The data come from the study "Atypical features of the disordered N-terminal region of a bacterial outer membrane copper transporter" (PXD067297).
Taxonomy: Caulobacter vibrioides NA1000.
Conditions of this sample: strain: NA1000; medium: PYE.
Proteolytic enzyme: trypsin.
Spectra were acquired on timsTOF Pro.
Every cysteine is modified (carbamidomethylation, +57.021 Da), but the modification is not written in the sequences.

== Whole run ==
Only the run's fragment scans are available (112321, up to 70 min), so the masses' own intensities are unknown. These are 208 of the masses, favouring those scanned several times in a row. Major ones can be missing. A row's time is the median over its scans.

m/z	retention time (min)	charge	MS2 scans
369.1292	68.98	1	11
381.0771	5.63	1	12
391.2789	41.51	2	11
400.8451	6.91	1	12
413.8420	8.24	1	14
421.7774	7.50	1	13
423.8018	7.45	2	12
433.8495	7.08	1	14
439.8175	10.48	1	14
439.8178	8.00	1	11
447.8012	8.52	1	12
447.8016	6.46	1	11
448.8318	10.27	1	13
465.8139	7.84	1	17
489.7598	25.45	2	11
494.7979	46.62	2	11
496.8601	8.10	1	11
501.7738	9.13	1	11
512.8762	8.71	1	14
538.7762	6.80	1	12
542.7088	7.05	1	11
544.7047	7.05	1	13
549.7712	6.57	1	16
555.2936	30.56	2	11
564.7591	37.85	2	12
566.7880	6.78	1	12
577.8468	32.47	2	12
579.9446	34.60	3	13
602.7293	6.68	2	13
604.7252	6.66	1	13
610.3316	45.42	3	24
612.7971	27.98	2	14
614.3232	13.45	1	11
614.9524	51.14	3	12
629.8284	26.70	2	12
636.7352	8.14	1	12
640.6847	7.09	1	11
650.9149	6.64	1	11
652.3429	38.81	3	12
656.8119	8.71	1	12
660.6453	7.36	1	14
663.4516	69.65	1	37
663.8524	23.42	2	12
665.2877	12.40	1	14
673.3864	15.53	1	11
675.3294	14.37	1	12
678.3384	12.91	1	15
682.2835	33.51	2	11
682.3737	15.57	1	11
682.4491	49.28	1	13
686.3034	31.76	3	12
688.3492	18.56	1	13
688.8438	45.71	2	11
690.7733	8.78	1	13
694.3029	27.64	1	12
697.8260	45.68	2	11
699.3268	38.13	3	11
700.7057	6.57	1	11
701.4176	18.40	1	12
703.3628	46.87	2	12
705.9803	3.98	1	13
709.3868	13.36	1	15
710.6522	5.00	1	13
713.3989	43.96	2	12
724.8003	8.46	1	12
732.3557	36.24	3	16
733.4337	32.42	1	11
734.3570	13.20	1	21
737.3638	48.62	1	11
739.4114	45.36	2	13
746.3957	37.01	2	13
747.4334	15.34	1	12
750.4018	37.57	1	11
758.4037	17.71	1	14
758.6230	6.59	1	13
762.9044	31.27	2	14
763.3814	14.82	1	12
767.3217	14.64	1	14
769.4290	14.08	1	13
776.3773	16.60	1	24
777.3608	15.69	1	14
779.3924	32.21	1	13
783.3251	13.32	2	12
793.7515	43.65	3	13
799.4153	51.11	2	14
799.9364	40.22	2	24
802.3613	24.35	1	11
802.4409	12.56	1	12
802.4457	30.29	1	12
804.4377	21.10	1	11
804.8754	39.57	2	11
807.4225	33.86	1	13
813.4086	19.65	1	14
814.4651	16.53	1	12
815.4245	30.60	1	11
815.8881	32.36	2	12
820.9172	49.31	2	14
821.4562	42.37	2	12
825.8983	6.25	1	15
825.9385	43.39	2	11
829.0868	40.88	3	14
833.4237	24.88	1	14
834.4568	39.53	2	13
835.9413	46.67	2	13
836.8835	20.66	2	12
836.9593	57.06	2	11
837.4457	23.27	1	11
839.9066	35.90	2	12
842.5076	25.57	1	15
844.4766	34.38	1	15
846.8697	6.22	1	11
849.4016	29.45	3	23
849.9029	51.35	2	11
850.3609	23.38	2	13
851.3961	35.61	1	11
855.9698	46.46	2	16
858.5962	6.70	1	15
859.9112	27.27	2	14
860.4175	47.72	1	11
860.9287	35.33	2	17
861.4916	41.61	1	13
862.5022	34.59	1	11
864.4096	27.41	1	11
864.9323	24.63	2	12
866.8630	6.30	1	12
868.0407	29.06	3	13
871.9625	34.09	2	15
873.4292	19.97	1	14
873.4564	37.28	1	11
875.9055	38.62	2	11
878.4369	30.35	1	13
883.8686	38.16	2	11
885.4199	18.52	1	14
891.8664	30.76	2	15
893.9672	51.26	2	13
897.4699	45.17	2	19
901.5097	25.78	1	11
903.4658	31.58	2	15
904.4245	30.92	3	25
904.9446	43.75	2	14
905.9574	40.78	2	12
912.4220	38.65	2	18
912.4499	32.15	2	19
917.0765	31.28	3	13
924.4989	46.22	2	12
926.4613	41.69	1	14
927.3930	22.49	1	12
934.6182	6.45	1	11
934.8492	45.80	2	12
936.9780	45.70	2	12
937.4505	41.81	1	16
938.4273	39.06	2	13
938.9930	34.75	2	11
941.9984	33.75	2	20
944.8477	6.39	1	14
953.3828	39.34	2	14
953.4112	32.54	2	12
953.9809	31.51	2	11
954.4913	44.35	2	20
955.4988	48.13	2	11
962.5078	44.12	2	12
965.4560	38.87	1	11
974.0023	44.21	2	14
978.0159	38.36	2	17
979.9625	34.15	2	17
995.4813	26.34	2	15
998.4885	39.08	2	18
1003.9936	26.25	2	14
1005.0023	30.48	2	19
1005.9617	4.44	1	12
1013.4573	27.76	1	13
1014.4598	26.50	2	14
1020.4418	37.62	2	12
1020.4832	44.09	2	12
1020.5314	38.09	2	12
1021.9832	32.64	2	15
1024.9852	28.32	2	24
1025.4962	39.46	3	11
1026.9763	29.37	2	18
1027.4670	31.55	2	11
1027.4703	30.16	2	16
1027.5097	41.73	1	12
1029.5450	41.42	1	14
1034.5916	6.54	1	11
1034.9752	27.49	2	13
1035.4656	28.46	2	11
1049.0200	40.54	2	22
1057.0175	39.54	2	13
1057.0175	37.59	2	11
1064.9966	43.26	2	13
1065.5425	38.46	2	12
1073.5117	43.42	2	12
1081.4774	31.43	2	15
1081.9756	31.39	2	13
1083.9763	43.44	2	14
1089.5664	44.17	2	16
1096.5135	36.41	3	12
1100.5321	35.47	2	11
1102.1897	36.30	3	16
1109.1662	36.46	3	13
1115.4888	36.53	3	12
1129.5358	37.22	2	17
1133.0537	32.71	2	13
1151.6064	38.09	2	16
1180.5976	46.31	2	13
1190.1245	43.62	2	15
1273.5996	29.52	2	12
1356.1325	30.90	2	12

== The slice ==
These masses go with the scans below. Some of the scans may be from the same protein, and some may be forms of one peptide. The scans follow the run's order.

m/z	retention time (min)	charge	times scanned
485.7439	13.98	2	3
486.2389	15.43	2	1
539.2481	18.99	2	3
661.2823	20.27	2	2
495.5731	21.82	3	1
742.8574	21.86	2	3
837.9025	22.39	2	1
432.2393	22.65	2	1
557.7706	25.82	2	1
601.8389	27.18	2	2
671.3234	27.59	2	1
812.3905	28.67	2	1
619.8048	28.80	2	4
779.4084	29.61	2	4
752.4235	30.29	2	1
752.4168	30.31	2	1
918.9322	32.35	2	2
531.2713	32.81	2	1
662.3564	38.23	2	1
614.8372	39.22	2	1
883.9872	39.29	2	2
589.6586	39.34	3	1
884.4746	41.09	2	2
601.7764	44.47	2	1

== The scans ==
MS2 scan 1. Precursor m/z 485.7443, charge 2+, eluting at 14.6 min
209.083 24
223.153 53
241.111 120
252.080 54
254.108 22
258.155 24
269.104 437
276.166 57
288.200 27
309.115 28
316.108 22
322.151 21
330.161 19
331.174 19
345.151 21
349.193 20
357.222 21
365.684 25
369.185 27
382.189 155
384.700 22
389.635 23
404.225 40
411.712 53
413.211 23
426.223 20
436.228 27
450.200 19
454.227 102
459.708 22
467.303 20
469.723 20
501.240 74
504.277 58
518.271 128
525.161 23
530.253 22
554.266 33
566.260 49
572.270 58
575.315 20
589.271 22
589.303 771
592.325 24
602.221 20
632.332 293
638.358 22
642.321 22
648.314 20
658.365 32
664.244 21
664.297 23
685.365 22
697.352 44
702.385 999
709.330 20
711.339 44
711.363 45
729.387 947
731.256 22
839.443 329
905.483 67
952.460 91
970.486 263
Candidates, best first:
1. MHIANGTAR (98%)
Annotated peaks: 241.111 = a2 | 269.104 = b2 | 382.189 = b3 | 404.225 = y4 | 411.712 = y8-NH3++ | 436.228 = HIAN internal | 501.240 = y5-NH3 | 518.271 = y5 | 572.270 = y6-NH3 | 589.303 = y6 | 685.365 = y7-NH3 | 702.385 = y7 | 839.443 = y8 | 970.486 = precursor

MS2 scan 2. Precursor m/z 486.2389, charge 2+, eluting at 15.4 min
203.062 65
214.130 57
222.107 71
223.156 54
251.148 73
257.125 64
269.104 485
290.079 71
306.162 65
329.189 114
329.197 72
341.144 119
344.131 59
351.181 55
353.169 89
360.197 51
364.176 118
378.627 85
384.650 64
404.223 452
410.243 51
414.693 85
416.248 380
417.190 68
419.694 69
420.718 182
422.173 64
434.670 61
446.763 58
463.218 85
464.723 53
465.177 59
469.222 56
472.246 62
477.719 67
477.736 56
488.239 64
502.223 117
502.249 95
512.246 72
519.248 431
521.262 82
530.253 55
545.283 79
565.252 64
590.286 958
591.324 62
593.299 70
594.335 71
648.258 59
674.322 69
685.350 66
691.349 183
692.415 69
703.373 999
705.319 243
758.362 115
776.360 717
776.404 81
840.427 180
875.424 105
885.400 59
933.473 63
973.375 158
Relative to scan 1, this peptide measures about 0.99 Da heavier. Recurring here: that scan's b2 and y4. Shifted by that mass: that scan's y5 to 519.248, y6 to 590.286, y7 to 703.373, y8 to 840.427.
Candidates, best first:
1. MHIAN(deam)GTAR (99%)
Annotated peaks: 223.156 = HI-CO internal | 251.148 = HI internal | 269.104 = b2 | 329.189 = y3-H2O | 364.176 = b3-H2O | 404.223 = y4 | 420.718 = y8++ | 477.719 = precursor-NH3++ | 502.223 = y5-NH3 | 519.248 = y5 | 590.286 = y6 | 703.373 = y7 | 840.427 = y8

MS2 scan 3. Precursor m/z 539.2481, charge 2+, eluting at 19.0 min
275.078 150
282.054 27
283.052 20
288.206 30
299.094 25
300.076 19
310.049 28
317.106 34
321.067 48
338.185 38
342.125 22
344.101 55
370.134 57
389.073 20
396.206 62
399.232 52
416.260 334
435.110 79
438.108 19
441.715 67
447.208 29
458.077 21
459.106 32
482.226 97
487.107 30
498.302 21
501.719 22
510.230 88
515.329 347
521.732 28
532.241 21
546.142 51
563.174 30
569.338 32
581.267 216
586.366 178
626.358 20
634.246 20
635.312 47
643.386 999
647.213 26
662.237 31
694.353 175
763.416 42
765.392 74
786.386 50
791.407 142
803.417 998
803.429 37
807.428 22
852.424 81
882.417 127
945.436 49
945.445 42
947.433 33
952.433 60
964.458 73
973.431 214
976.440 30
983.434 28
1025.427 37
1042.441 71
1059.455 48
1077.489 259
Candidates, best first:
1. NCCGAVQIR (99%)
Annotated peaks: 275.078 = b2 | 288.206 = y2 | 321.067 = CC internal | 399.232 = y3-NH3 | 416.260 = y3 | 435.110 = b3 | 482.226 = y8++ | 498.302 = y4-NH3 | 515.329 = y4 | 546.142 = b5-NH3 | 563.174 = b5 | 569.338 = y5-NH3 | 586.366 = y5 | 626.358 = y6-NH3 | 634.246 = a6 | 643.386 = y6 | 662.237 = b6 | 786.386 = y7-NH3 | 803.417 = y7 | 1077.489 = precursor

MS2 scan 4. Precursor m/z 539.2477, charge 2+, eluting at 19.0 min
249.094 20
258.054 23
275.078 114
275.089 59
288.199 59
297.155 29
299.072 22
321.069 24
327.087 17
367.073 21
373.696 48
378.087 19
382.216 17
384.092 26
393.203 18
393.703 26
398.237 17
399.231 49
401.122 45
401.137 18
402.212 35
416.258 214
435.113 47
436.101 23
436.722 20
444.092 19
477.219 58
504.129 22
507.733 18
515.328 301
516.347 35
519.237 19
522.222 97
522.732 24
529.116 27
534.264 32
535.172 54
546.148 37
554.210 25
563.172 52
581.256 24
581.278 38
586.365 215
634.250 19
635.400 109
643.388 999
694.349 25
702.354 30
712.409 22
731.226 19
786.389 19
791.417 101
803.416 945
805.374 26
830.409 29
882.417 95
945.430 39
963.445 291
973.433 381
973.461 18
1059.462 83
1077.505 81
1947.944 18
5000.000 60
Same precursor as scan 3 and at about the same time. The peaks in common include that scan's b3, b5, y2, y3, y4, y5, y6 and y7.
Candidates, best first:
1. NCCGAVQIR (99%)
Annotated peaks: 258.054 = b2-NH3 | 275.078 = b2 | 288.199 = y2 | 321.069 = CC internal | 378.087 = CCG internal | 393.703 = y7-NH3++ | 399.231 = y3-NH3 | 402.212 = y7++ | 416.258 = y3 | 435.113 = b3 | 515.328 = y4 | 535.172 = a5 | 546.148 = b5-NH3 | 563.172 = b5 | 586.365 = y5 | 643.388 = y6 | 786.389 = y7-NH3 | 803.416 = y7 | 963.445 = y8

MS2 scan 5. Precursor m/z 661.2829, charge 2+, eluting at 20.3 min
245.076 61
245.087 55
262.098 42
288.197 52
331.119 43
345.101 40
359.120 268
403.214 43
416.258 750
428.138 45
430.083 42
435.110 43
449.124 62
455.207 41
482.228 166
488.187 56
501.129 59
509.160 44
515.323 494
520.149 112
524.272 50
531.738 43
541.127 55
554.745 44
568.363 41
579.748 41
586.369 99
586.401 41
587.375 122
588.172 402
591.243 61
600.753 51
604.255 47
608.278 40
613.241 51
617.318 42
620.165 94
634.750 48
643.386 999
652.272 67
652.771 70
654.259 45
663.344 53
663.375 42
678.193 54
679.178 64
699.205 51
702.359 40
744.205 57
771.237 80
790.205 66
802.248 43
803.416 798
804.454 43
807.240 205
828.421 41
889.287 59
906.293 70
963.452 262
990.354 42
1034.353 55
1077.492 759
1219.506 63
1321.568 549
Compared with scan 3, this peptide measures about 244.07 Da heavier. Shared peaks include scan 3's y3, y4, y5, y6, y7 and y8++. Shifted by that mass: that scan's b3 to 679.178 (b5 here), b5 to 807.240 (b7 here), b6 to 906.293 (b8 here).
Candidates, best first:
1. DENCCGAVQIR (99%)
Annotated peaks: 245.076 = b2 | 331.119 = a3 | 359.120 = b3 | 416.258 = y3 | 435.110 = NCC internal | 449.124 = CCGA internal | 482.228 = y8++ | 515.323 = y4 | 586.369 = y5 | 643.386 = y6 | 652.272 = precursor-H2O++ | 652.771 = precursor-NH3++ | 679.178 = b5 | 790.205 = b7-NH3 | 803.416 = y7 | 807.240 = b7 | 889.287 = b8-NH3 | 906.293 = b8 | 963.452 = y8 | 1034.353 = b9 | 1077.492 = y9

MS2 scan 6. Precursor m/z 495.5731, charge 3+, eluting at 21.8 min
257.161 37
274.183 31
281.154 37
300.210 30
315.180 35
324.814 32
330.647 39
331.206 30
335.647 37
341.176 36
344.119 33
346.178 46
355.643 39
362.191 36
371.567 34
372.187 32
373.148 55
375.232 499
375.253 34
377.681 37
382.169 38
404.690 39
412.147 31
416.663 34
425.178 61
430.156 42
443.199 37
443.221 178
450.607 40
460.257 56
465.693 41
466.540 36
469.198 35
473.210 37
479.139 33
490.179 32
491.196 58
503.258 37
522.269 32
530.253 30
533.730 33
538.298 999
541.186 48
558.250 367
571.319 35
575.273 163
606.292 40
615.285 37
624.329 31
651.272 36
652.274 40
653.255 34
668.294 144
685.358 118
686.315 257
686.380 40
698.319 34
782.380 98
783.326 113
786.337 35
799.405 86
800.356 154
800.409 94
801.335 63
Candidates, best first:
1. KQDADQNFYTVR (99%)
Annotated peaks: 257.161 = b2 | 274.183 = y2 | 372.187 = b3 | 375.232 = y3 | 425.178 = NFY internal | 430.156 = QDAD internal | 443.221 = b4 | 465.693 = b8-NH3++ | 530.253 = a5 | 538.298 = y4 | 558.250 = b5 | 668.294 = b6-H2O | 685.358 = y5 | 686.315 = b6 | 782.380 = y6-NH3 | 783.326 = b7-NH3 | 799.405 = y6 | 800.356 = b7

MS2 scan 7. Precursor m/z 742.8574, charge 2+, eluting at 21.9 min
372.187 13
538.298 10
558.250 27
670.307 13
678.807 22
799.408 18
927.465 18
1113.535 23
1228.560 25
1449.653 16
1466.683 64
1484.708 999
The same neutral mass as scan 6, in a different charge state and at about the same time. The peaks in common include that scan's b3, b5, y4 and y6.
Candidates, best first:
1. KQDADQNFYTVR (90%)
Annotated peaks: 372.187 = b3 | 538.298 = y4 | 558.250 = b5 | 670.307 = y11-NH3++ | 678.807 = y11++ | 799.408 = y6 | 927.465 = y7 | 1113.535 = y9 | 1228.560 = y10 | 1484.708 = precursor

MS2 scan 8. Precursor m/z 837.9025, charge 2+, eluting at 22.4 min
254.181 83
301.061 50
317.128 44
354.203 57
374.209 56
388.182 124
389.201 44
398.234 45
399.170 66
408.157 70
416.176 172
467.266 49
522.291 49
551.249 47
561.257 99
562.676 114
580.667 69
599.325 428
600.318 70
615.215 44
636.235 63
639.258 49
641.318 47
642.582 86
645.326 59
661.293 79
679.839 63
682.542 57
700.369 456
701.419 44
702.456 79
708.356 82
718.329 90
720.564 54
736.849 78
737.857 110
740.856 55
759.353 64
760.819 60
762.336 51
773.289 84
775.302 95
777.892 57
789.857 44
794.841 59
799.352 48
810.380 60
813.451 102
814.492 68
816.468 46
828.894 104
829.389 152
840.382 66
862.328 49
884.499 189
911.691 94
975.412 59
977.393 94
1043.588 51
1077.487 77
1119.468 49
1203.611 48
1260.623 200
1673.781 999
Candidates, best first:
1. SDGGVGCGTALTPAGQAR (90%)
Annotated peaks: 317.128 = VGC internal | 374.209 = y3 | 388.182 = a5 | 416.176 = b5 | 599.325 = y6 | 615.215 = b7-H2O | 679.839 = y14++ | 700.369 = y7 | 708.356 = y15++ | 736.849 = y16++ | 773.289 = b9-H2O | 813.451 = y8 | 828.894 = precursor-H2O++ | 829.389 = precursor-NH3++ | 862.328 = b10 | 884.499 = y9 | 975.412 = b11

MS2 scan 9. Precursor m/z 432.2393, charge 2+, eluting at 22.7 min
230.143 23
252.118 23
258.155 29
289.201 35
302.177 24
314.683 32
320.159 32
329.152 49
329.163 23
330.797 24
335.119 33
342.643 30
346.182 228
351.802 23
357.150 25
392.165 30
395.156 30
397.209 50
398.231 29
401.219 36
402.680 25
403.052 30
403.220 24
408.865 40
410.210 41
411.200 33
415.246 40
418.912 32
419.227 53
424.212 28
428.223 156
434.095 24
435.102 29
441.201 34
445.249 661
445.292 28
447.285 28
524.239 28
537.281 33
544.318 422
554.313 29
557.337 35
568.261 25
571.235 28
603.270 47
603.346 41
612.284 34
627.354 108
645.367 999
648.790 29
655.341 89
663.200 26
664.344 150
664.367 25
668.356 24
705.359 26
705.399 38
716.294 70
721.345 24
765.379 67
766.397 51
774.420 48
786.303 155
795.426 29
Candidates, best first:
1. AFTVVNGR (99%)
Annotated peaks: 320.159 = b3 | 329.152 = y3-NH3 | 346.182 = y3 | 401.219 = b4-H2O | 419.227 = b4 | 428.223 = y4-NH3 | 445.249 = y4 | 544.318 = y5 | 627.354 = y6-H2O | 645.367 = y6 | 774.420 = y7-H2O

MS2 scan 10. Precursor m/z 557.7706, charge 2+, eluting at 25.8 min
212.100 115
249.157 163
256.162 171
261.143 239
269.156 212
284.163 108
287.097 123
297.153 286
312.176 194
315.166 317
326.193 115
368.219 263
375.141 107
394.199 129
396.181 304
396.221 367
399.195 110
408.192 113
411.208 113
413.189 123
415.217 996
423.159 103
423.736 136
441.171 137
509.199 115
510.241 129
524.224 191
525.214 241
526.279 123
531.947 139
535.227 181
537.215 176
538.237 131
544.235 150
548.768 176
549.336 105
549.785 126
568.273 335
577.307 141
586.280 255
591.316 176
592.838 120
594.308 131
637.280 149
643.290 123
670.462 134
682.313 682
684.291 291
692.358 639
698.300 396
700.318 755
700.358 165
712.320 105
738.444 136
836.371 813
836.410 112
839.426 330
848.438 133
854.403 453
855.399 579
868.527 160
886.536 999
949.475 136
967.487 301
Candidates, best first:
1. GVGTVGDNPGLE (75%)
Annotated peaks: 261.143 = y2 | 287.097 = GDN internal | 297.153 = b4-H2O | 315.166 = b4 | 396.221 = b5-H2O | 415.217 = y4 | 548.768 = precursor-H2O++ | 568.273 = b7-H2O | 586.280 = b7 | 682.313 = b8-H2O | 684.291 = y7-NH3 | 700.318 = b8 | 854.403 = b10 | 949.475 = b11-H2O | 967.487 = b11

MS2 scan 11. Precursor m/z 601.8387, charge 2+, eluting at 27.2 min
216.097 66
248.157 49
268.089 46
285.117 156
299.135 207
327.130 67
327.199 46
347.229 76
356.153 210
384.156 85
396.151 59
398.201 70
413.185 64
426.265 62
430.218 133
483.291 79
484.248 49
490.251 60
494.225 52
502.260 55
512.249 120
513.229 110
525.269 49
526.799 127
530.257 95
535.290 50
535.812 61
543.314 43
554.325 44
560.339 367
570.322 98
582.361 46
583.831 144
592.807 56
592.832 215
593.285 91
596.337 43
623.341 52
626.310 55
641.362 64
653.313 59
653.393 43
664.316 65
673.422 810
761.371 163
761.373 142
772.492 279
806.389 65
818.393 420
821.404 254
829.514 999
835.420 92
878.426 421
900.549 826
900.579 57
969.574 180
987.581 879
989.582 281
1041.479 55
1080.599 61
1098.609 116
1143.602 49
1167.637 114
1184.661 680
Candidates, best first:
1. NTSAGVINVVTK (99%)
Annotated peaks: 216.097 = b2 | 248.157 = y2 | 285.117 = b3-H2O | 347.229 = y3 | 356.153 = b4-H2O | 502.260 = a6 | 512.249 = b6-H2O | 513.229 = b6-NH3 | 530.257 = b6 | 535.812 = y11-H2O++ | 543.314 = y5-NH3 | 560.339 = y5 | 592.832 = precursor-H2O++ | 626.310 = b7-NH3 | 673.422 = y6 | 772.492 = y7 | 829.514 = y8 | 900.549 = y9 | 969.574 = y10-H2O | 987.581 = y10

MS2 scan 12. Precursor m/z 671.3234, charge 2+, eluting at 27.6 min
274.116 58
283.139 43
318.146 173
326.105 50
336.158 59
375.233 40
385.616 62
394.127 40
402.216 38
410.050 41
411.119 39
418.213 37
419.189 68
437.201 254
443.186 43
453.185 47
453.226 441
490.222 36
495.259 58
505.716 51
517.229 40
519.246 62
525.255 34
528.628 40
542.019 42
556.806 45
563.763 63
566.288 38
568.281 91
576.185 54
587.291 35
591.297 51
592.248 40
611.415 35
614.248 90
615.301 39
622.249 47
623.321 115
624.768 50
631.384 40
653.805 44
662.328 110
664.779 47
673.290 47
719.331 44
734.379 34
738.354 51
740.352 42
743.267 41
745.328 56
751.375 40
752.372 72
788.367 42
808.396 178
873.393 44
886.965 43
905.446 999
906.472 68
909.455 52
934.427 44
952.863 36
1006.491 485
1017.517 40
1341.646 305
Candidates, best first:
1. TSFTPGQGLYDR (99%)
Annotated peaks: 283.139 = PGQ internal | 318.146 = b3-H2O | 336.158 = b3 | 419.189 = b4-H2O | 437.201 = b4 | 453.226 = y8++ | 566.288 = y4 | 568.281 = y10-H2O++ | 623.321 = y5 | 662.328 = precursor-H2O++ | 719.331 = b7 | 751.375 = y6 | 808.396 = y7 | 905.446 = y8 | 1006.491 = y9 | 1341.646 = precursor

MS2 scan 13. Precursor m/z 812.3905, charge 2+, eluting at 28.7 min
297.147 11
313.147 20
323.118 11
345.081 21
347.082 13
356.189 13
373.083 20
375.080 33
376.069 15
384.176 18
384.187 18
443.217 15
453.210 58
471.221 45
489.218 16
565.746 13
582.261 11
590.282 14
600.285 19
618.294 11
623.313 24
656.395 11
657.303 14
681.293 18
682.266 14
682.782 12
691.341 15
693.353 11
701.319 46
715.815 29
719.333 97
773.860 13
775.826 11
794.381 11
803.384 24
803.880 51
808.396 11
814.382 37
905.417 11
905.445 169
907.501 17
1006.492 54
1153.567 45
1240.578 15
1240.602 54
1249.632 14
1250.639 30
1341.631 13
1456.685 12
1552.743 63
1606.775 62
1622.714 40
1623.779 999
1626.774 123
Against scan 12, the neutral mass is about 282.13 Da heavier. Shared peaks include that scan's y5, y7, y8 and y9. Moved by the same mass: that scan's b3 to 618.294 (b6 here), b4 to 719.333 (b7 here).
Candidates, best first:
1. APNTSFTPGQGLYDR (99%)
Annotated peaks: 384.187 = b4 | 453.210 = y3 | 471.221 = b5 | 600.285 = b6-H2O | 618.294 = b6 | 623.313 = y5 | 691.341 = a7 | 701.319 = b7-H2O | 719.333 = b7 | 803.384 = precursor-H2O++ | 803.880 = precursor-NH3++ | 808.396 = y7 | 905.445 = y8 | 1006.492 = y9 | 1153.567 = y10 | 1240.602 = y11 | 1341.631 = y12 | 1552.743 = y14 | 1623.779 = precursor

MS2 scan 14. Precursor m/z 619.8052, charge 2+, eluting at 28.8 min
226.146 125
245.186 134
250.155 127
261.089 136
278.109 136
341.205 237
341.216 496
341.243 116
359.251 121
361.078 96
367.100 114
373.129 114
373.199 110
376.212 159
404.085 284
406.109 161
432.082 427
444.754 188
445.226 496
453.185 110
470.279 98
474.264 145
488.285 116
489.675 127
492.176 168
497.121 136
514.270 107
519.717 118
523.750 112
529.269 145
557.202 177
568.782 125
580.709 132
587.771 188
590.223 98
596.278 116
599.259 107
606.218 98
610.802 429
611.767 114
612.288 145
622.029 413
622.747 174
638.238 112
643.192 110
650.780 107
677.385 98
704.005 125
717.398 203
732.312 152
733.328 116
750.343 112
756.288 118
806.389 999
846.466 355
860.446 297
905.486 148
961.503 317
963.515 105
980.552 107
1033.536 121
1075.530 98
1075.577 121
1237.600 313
Candidates, best first:
1. YNTGSDLFPPK (99%)
Annotated peaks: 261.089 = b2-NH3 | 278.109 = b2 | 341.216 = y3 | 488.285 = y4 | 529.269 = y10-H2O++ | 610.802 = precursor-H2O++ | 638.238 = b6 | 860.446 = y8 | 961.503 = y9 | 1075.530 = y10

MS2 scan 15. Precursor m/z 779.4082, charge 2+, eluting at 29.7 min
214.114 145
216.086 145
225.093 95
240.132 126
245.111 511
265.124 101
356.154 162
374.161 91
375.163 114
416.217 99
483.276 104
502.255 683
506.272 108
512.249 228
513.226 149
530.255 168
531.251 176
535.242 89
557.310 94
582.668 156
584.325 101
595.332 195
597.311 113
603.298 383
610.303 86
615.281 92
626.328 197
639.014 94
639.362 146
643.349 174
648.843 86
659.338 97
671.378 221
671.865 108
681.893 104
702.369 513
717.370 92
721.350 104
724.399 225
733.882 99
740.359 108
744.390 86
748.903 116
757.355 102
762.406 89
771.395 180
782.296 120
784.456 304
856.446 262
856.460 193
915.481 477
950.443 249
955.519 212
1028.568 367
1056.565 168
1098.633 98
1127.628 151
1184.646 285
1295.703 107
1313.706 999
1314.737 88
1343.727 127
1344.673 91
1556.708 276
Relative to scan 11, the neutral mass is about 355.14 Da heavier. The peaks in common include that scan's b6. Moved by the same mass: scan 11's y2 to 603.298 (y5 here), y3 to 702.369 (y6 here), y5 to 915.481 (y8 here), y6 to 1028.568 (y9 here), y7 to 1127.628 (y10 here).
Candidates, best first:
1. NTSAGVINVVTKEPE (99%)
Annotated peaks: 245.111 = y2 | 356.154 = b4-H2O | 374.161 = b4 | 502.255 = y4 | 506.272 = y9-NH3++ | 512.249 = b6-H2O | 513.226 = b6-NH3 | 530.255 = b6 | 584.325 = b12-NH3++ | 603.298 = y5 | 643.349 = b7 | 648.843 = b13-NH3++ | 671.865 = y13++ | 702.369 = y6 | 740.359 = b8-NH3 | 856.446 = b9 | 915.481 = y8 | 955.519 = b10 | 1028.568 = y9 | 1056.565 = b11 | 1127.628 = y10 | 1184.646 = b12 | 1295.703 = b13-H2O | 1313.706 = b13

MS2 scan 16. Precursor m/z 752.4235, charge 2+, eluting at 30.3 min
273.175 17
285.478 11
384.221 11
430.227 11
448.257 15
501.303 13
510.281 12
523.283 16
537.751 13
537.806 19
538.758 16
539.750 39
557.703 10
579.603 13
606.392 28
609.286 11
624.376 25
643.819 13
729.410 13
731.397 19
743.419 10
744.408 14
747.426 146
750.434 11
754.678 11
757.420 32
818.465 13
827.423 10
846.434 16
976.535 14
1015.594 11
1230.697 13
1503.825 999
Candidates, best first:
1. SSVGVVIDGVYRPR (60%)
Annotated peaks: 430.227 = b5 | 537.806 = y9++ | 624.376 = b7-H2O | 743.419 = precursor-H2O++ | 747.426 = y6 | 1230.697 = y11 | 1503.825 = precursor

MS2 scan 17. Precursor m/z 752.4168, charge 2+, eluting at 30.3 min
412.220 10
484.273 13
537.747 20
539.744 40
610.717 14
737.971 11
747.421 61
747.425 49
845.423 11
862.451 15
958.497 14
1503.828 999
Candidates, best first:
1. SSVGVVIDGVYRPR (60%)
Annotated peaks: 412.220 = b5-H2O | 747.425 = y6 | 845.423 = y7-NH3 | 862.451 = y7 | 958.497 = y8-NH3 | 1503.828 = precursor

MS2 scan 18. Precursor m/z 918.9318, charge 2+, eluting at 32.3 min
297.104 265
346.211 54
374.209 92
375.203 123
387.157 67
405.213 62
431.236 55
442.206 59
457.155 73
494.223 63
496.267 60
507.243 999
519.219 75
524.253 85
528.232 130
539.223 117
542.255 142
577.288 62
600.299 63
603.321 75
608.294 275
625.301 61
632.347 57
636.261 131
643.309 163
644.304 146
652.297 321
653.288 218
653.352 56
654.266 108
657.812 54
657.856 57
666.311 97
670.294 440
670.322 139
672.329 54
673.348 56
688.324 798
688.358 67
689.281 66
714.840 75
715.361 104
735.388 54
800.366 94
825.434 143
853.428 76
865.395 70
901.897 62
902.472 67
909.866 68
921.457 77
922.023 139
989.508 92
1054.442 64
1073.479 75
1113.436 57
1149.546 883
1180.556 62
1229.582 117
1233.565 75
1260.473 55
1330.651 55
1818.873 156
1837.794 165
Candidates, best first:
1. TQSSNGLPSGGSGVTPIYD (90%)
Annotated peaks: 297.104 = y2 | 374.209 = PIY internal | 387.157 = b4-NH3 | 507.243 = y4 | 608.294 = y5 | 670.322 = b7-H2O | 688.324 = b7 | 1073.479 = b12 | 1149.546 = y12 | 1229.582 = b14

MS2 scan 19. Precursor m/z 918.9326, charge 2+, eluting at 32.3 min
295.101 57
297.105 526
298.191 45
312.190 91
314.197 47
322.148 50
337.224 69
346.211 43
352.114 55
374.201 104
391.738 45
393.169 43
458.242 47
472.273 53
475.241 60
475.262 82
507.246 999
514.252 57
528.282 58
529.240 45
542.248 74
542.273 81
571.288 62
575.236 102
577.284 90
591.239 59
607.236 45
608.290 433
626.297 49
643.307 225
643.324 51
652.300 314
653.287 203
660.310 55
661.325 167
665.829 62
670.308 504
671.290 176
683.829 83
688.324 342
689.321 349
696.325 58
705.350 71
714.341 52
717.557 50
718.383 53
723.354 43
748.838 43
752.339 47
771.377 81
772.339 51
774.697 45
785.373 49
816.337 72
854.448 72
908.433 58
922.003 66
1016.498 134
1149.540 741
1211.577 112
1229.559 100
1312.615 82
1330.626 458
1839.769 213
The same precursor as scan 18 and at about the same time. Shared peaks include that scan's b7, b14, y2, y4, y5 and y12.
Candidates, best first:
1. TQSSNGLPSGGSGVTPIYD (90%)
Annotated peaks: 297.105 = y2 | 312.190 = TPI internal | 507.246 = y4 | 575.236 = b6 | 608.290 = y5 | 670.308 = b7-H2O | 671.290 = b7-NH3 | 688.324 = b7 | 785.373 = b8 | 908.433 = y9 | 1149.540 = y12 | 1211.577 = b14-H2O | 1229.559 = b14 | 1312.615 = b15-H2O | 1330.626 = b15

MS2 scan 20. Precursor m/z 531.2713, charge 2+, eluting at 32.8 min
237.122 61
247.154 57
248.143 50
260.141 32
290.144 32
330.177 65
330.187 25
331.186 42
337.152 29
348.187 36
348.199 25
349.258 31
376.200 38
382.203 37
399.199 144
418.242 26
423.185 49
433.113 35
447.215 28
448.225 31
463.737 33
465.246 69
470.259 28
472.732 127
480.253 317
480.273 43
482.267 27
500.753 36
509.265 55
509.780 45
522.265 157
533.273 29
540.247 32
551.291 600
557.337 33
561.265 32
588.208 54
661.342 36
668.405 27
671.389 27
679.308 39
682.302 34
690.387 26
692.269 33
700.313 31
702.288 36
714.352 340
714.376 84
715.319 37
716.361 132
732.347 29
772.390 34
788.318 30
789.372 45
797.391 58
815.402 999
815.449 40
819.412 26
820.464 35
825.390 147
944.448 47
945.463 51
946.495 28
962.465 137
Candidates, best first:
1. VFTYASFAR (99%)
Annotated peaks: 330.177 = b3-H2O | 348.187 = b3 | 376.200 = y3-NH3 | 399.199 = y7-H2O++ | 423.185 = TYAS internal | 472.732 = y8-H2O++ | 480.253 = y4 | 522.265 = precursor-H2O++ | 533.273 = y5-H2O | 551.291 = y5 | 714.352 = y6 | 797.391 = y7-H2O | 815.402 = y7 | 944.448 = y8-H2O | 962.465 = y8

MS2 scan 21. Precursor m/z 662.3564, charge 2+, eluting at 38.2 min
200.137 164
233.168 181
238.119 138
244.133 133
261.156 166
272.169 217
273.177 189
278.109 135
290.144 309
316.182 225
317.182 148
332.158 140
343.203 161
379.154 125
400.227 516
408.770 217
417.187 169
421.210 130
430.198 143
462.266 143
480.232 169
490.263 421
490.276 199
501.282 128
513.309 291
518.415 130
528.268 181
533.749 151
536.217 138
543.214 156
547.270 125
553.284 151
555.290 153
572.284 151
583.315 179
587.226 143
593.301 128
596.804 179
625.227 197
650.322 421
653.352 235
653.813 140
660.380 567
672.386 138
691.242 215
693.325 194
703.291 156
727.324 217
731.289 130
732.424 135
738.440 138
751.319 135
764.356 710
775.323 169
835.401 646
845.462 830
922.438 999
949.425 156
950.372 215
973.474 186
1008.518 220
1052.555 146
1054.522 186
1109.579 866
Candidates, best first:
1. TITYNAFLGAPR (99%)
Annotated peaks: 272.169 = y2 | 316.182 = b3 | 343.203 = y3 | 400.227 = y4 | 513.309 = y5 | 555.290 = y10++ | 593.301 = b5 | 653.352 = precursor-H2O++ | 660.380 = y6 | 845.462 = y8 | 1008.518 = y9 | 1052.555 = b10 | 1109.579 = y10

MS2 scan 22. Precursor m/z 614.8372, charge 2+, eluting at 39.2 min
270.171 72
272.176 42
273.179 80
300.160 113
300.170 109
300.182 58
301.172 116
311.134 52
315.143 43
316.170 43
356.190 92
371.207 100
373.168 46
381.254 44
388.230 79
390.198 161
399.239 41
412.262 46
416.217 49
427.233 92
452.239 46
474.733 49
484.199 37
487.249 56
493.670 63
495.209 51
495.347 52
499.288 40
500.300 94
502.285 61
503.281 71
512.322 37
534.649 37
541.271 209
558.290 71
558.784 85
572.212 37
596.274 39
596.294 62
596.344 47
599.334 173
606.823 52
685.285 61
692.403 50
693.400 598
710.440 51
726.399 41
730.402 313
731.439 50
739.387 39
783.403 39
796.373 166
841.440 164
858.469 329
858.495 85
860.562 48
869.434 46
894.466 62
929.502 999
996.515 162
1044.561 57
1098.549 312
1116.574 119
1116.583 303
Candidates, best first:
1. LWAQNLLNEK (99%)
Annotated peaks: 272.176 = a2 | 300.170 = b2 | 356.190 = QNL internal | 371.207 = b3 | 373.168 = y3-NH3 | 390.198 = y3 | 427.233 = AQNL internal | 503.281 = y4 | 558.290 = y9++ | 596.274 = b5-NH3 | 599.334 = y5-NH3 | 726.399 = b6 | 730.402 = y6 | 841.440 = y7-NH3 | 858.469 = y7 | 929.502 = y8 | 1098.549 = y9-NH3

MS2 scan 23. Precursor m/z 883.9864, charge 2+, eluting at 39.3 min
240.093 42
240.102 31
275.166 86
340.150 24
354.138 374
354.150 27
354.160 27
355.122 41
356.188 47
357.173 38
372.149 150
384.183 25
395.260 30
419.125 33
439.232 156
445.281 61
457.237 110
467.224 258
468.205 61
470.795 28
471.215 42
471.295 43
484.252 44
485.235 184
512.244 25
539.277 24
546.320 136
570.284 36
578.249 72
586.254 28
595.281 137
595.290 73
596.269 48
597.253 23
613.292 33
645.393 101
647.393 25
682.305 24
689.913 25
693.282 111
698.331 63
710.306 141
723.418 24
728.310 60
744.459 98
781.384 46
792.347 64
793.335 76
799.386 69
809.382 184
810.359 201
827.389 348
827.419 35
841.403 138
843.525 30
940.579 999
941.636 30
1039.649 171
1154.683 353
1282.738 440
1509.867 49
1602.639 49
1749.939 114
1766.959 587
Candidates, best first:
1. EQNLQDVPVVVTAVGAK (99%)
Annotated peaks: 240.102 = b2-H2O | 275.166 = y3 | 354.138 = b3-H2O | 355.122 = b3-NH3 | 372.149 = b3 | 445.281 = y5 | 457.237 = a4 | 467.224 = b4-H2O | 468.205 = b4-NH3 | 470.795 = y10++ | 484.252 = QNLQ internal | 485.235 = b4 | 546.320 = y6 | 595.281 = b5-H2O | 596.269 = b5-NH3 | 613.292 = b5 | 645.393 = y7 | 710.306 = b6-H2O | 728.310 = b6 | 744.459 = y8 | 809.382 = b7-H2O | 810.359 = b7-NH3 | 827.389 = b7 | 843.525 = y9 | 940.579 = y10 | 1039.649 = y11 | 1154.683 = y12 | 1282.738 = y13 | 1509.867 = y15 | 1766.959 = precursor

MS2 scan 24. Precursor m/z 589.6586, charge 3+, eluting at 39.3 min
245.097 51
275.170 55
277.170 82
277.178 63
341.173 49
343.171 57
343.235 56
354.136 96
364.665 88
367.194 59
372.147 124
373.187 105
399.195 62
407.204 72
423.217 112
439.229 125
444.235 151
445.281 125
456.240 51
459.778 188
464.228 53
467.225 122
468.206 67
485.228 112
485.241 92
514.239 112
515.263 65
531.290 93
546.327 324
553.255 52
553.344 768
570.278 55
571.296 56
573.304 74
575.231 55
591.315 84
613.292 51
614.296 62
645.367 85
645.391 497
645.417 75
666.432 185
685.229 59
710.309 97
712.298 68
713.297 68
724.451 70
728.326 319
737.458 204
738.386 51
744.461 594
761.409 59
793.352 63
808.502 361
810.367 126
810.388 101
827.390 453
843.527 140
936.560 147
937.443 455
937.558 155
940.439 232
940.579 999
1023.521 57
The same neutral mass as scan 23, in a different charge state and at about the same time. Shared peaks include that scan's b7, y3, y5, y6, y7, y8, y9 and y10.
Candidates, best first:
1. EQNLQDVPVVVTAVGAK (99%)
Annotated peaks: 275.170 = y3 | 354.136 = b3-H2O | 372.147 = b3 | 445.281 = y5 | 467.225 = b4-H2O | 468.206 = b4-NH3 | 485.241 = b4 | 546.327 = y6 | 613.292 = b5 | 645.391 = y7 | 710.309 = b6-H2O | 728.326 = b6 | 744.461 = y8 | 810.367 = b7-NH3 | 827.390 = b7 | 843.527 = y9 | 940.579 = y10 | 1023.521 = b9

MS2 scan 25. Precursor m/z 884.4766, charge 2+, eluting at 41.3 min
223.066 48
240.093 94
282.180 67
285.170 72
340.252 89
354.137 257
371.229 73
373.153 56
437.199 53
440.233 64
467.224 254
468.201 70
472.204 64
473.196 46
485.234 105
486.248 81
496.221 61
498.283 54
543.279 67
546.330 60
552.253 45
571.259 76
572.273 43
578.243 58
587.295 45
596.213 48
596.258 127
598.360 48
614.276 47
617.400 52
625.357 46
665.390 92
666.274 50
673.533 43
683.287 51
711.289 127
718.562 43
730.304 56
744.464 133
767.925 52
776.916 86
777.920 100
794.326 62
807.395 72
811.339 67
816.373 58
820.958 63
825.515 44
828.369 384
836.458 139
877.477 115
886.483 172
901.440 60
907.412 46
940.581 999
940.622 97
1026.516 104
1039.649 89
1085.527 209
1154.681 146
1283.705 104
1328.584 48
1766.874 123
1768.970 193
Relative to scan 23, this peptide measures about 0.98 Da heavier. Recurring here: scan 23's b4, y6, y8, y10, y11 and y12. Shifted by that mass: that scan's b5 to 614.276, b7 to 828.369, y13 to 1283.705.
Candidates, best first:
1. EQNLQ(deam)DVPVVVTAVGAK (90%)
Annotated peaks: 354.137 = b3-H2O | 371.229 = VVTA internal | 467.224 = b4-H2O | 468.201 = b4-NH3 | 472.204 = NLQ(deam)D internal | 485.234 = b4 | 546.330 = y6 | 596.258 = b5-H2O | 614.276 = b5 | 711.289 = b6-H2O | 744.464 = y8 | 811.339 = b7-NH3 | 825.515 = y9-H2O | 828.369 = b7 | 907.412 = b8-H2O | 940.581 = y10 | 1039.649 = y11 | 1154.681 = y12 | 1283.705 = y13

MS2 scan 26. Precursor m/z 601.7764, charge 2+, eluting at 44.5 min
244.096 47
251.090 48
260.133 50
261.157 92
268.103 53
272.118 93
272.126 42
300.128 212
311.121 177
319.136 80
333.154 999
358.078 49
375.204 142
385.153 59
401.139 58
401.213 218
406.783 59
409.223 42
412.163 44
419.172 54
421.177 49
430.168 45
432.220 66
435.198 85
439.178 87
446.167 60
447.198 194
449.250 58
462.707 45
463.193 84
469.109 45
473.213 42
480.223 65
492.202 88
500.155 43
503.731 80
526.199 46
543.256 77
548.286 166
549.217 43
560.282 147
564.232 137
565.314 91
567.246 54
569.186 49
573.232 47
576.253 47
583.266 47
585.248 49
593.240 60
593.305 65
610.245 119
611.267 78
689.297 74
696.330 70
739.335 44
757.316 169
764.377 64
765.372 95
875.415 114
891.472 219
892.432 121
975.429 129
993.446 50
Candidates, best first:
1. ANFLFGNQYE (98%)
Annotated peaks: 300.128 = GNQ internal | 311.121 = y2 | 319.136 = FGN internal | 333.154 = b3 | 375.204 = NFL internal | 421.177 = y3-H2O | 432.220 = LFGN internal | 439.178 = y3 | 447.198 = FGNQ internal | 463.193 = GNQY internal | 565.314 = a5 | 593.305 = b5 | 610.245 = y5 | 757.316 = y6 | 764.377 = b7 | 875.415 = b8-NH3 | 892.432 = b8

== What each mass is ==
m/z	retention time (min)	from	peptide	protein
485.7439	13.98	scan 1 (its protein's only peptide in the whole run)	MHIANGTAR	TspO protein (A0A0H3CEQ4) (rests on one peptide)
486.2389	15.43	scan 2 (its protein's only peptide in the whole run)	MHIAN(deam)GTAR	TspO protein (A0A0H3CEQ4) (rests on one peptide)
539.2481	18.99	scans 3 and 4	NCCGAVQIR	TonB-dependent receptor (A0A0H3CDA5)
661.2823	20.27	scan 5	DENCCGAVQIR	TonB-dependent receptor (A0A0H3CDA5)
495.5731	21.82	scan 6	KQDADQNFYTVR	TonB-dependent receptor (A0A0H3CDA5)
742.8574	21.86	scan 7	KQDADQNFYTVR	TonB-dependent receptor (A0A0H3CDA5)
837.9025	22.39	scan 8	SDGGVGCGTALTPAGQAR	TonB-dependent receptor (A0A0H3CDA5)
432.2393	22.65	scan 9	AFTVVNGR	TonB-dependent receptor (A0A0H3CDA5)
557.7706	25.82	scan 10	GVGTVGDNPGLE (uncertain)	TonB-dependent receptor (A0A0H3CDA5), if the peptide is right
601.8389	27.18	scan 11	NTSAGVINVVTK	TonB-dependent receptor (A0A0H3CDA5)
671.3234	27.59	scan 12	TSFTPGQGLYDR	TonB-dependent receptor (A0A0H3CDA5)
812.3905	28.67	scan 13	APNTSFTPGQGLYDR	TonB-dependent receptor (A0A0H3CDA5)
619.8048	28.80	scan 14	YNTGSDLFPPK	TonB-dependent receptor (A0A0H3CDA5)
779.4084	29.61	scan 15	NTSAGVINVVTKEPE	TonB-dependent receptor (A0A0H3CDA5)
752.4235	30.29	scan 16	SSVGVVIDGVYRPR (uncertain)	TonB-dependent receptor (A0A0H3CDA5), if the peptide is right
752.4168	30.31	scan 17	SSVGVVIDGVYRPR (uncertain)	TonB-dependent receptor (A0A0H3CDA5), if the peptide is right
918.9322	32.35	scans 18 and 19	TQSSNGLPSGGSGVTPIYD	TonB-dependent receptor (A0A0H3CDA5)
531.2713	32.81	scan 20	VFTYASFAR	TonB-dependent receptor (A0A0H3CDA5)
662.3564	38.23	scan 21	TITYNAFLGAPR	TonB-dependent receptor (A0A0H3CDA5)
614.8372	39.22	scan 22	LWAQNLLNEK	TonB-dependent receptor (A0A0H3CDA5)
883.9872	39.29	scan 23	EQNLQDVPVVVTAVGAK	TonB-dependent receptor (A0A0H3CDA5)
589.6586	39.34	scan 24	EQNLQDVPVVVTAVGAK	TonB-dependent receptor (A0A0H3CDA5)
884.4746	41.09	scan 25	EQNLQ(deam)DVPVVVTAVGAK	TonB-dependent receptor (A0A0H3CDA5)
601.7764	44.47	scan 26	ANFLFGNQYE	TonB-dependent receptor (A0A0H3CDA5)

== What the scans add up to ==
- Scans 3, 4, 5, 6, 7, 8, 9, 11, 12, 13, 14, 15, 18, 19, 20, 21, 22, 23, 24, 25 and 26: 16 peptides of TonB-dependent receptor (CCNA_03444, A0A0H3CDA5). These scans cover residues 46-62, 152-166, 225-236, 259-269, 395-404, 432-446, 490-507, 561-569, 581-599, 743-753, 757-764, 778-787 and 816-827 of its 837 residues. Scans 10, 16 and 17 may belong here too.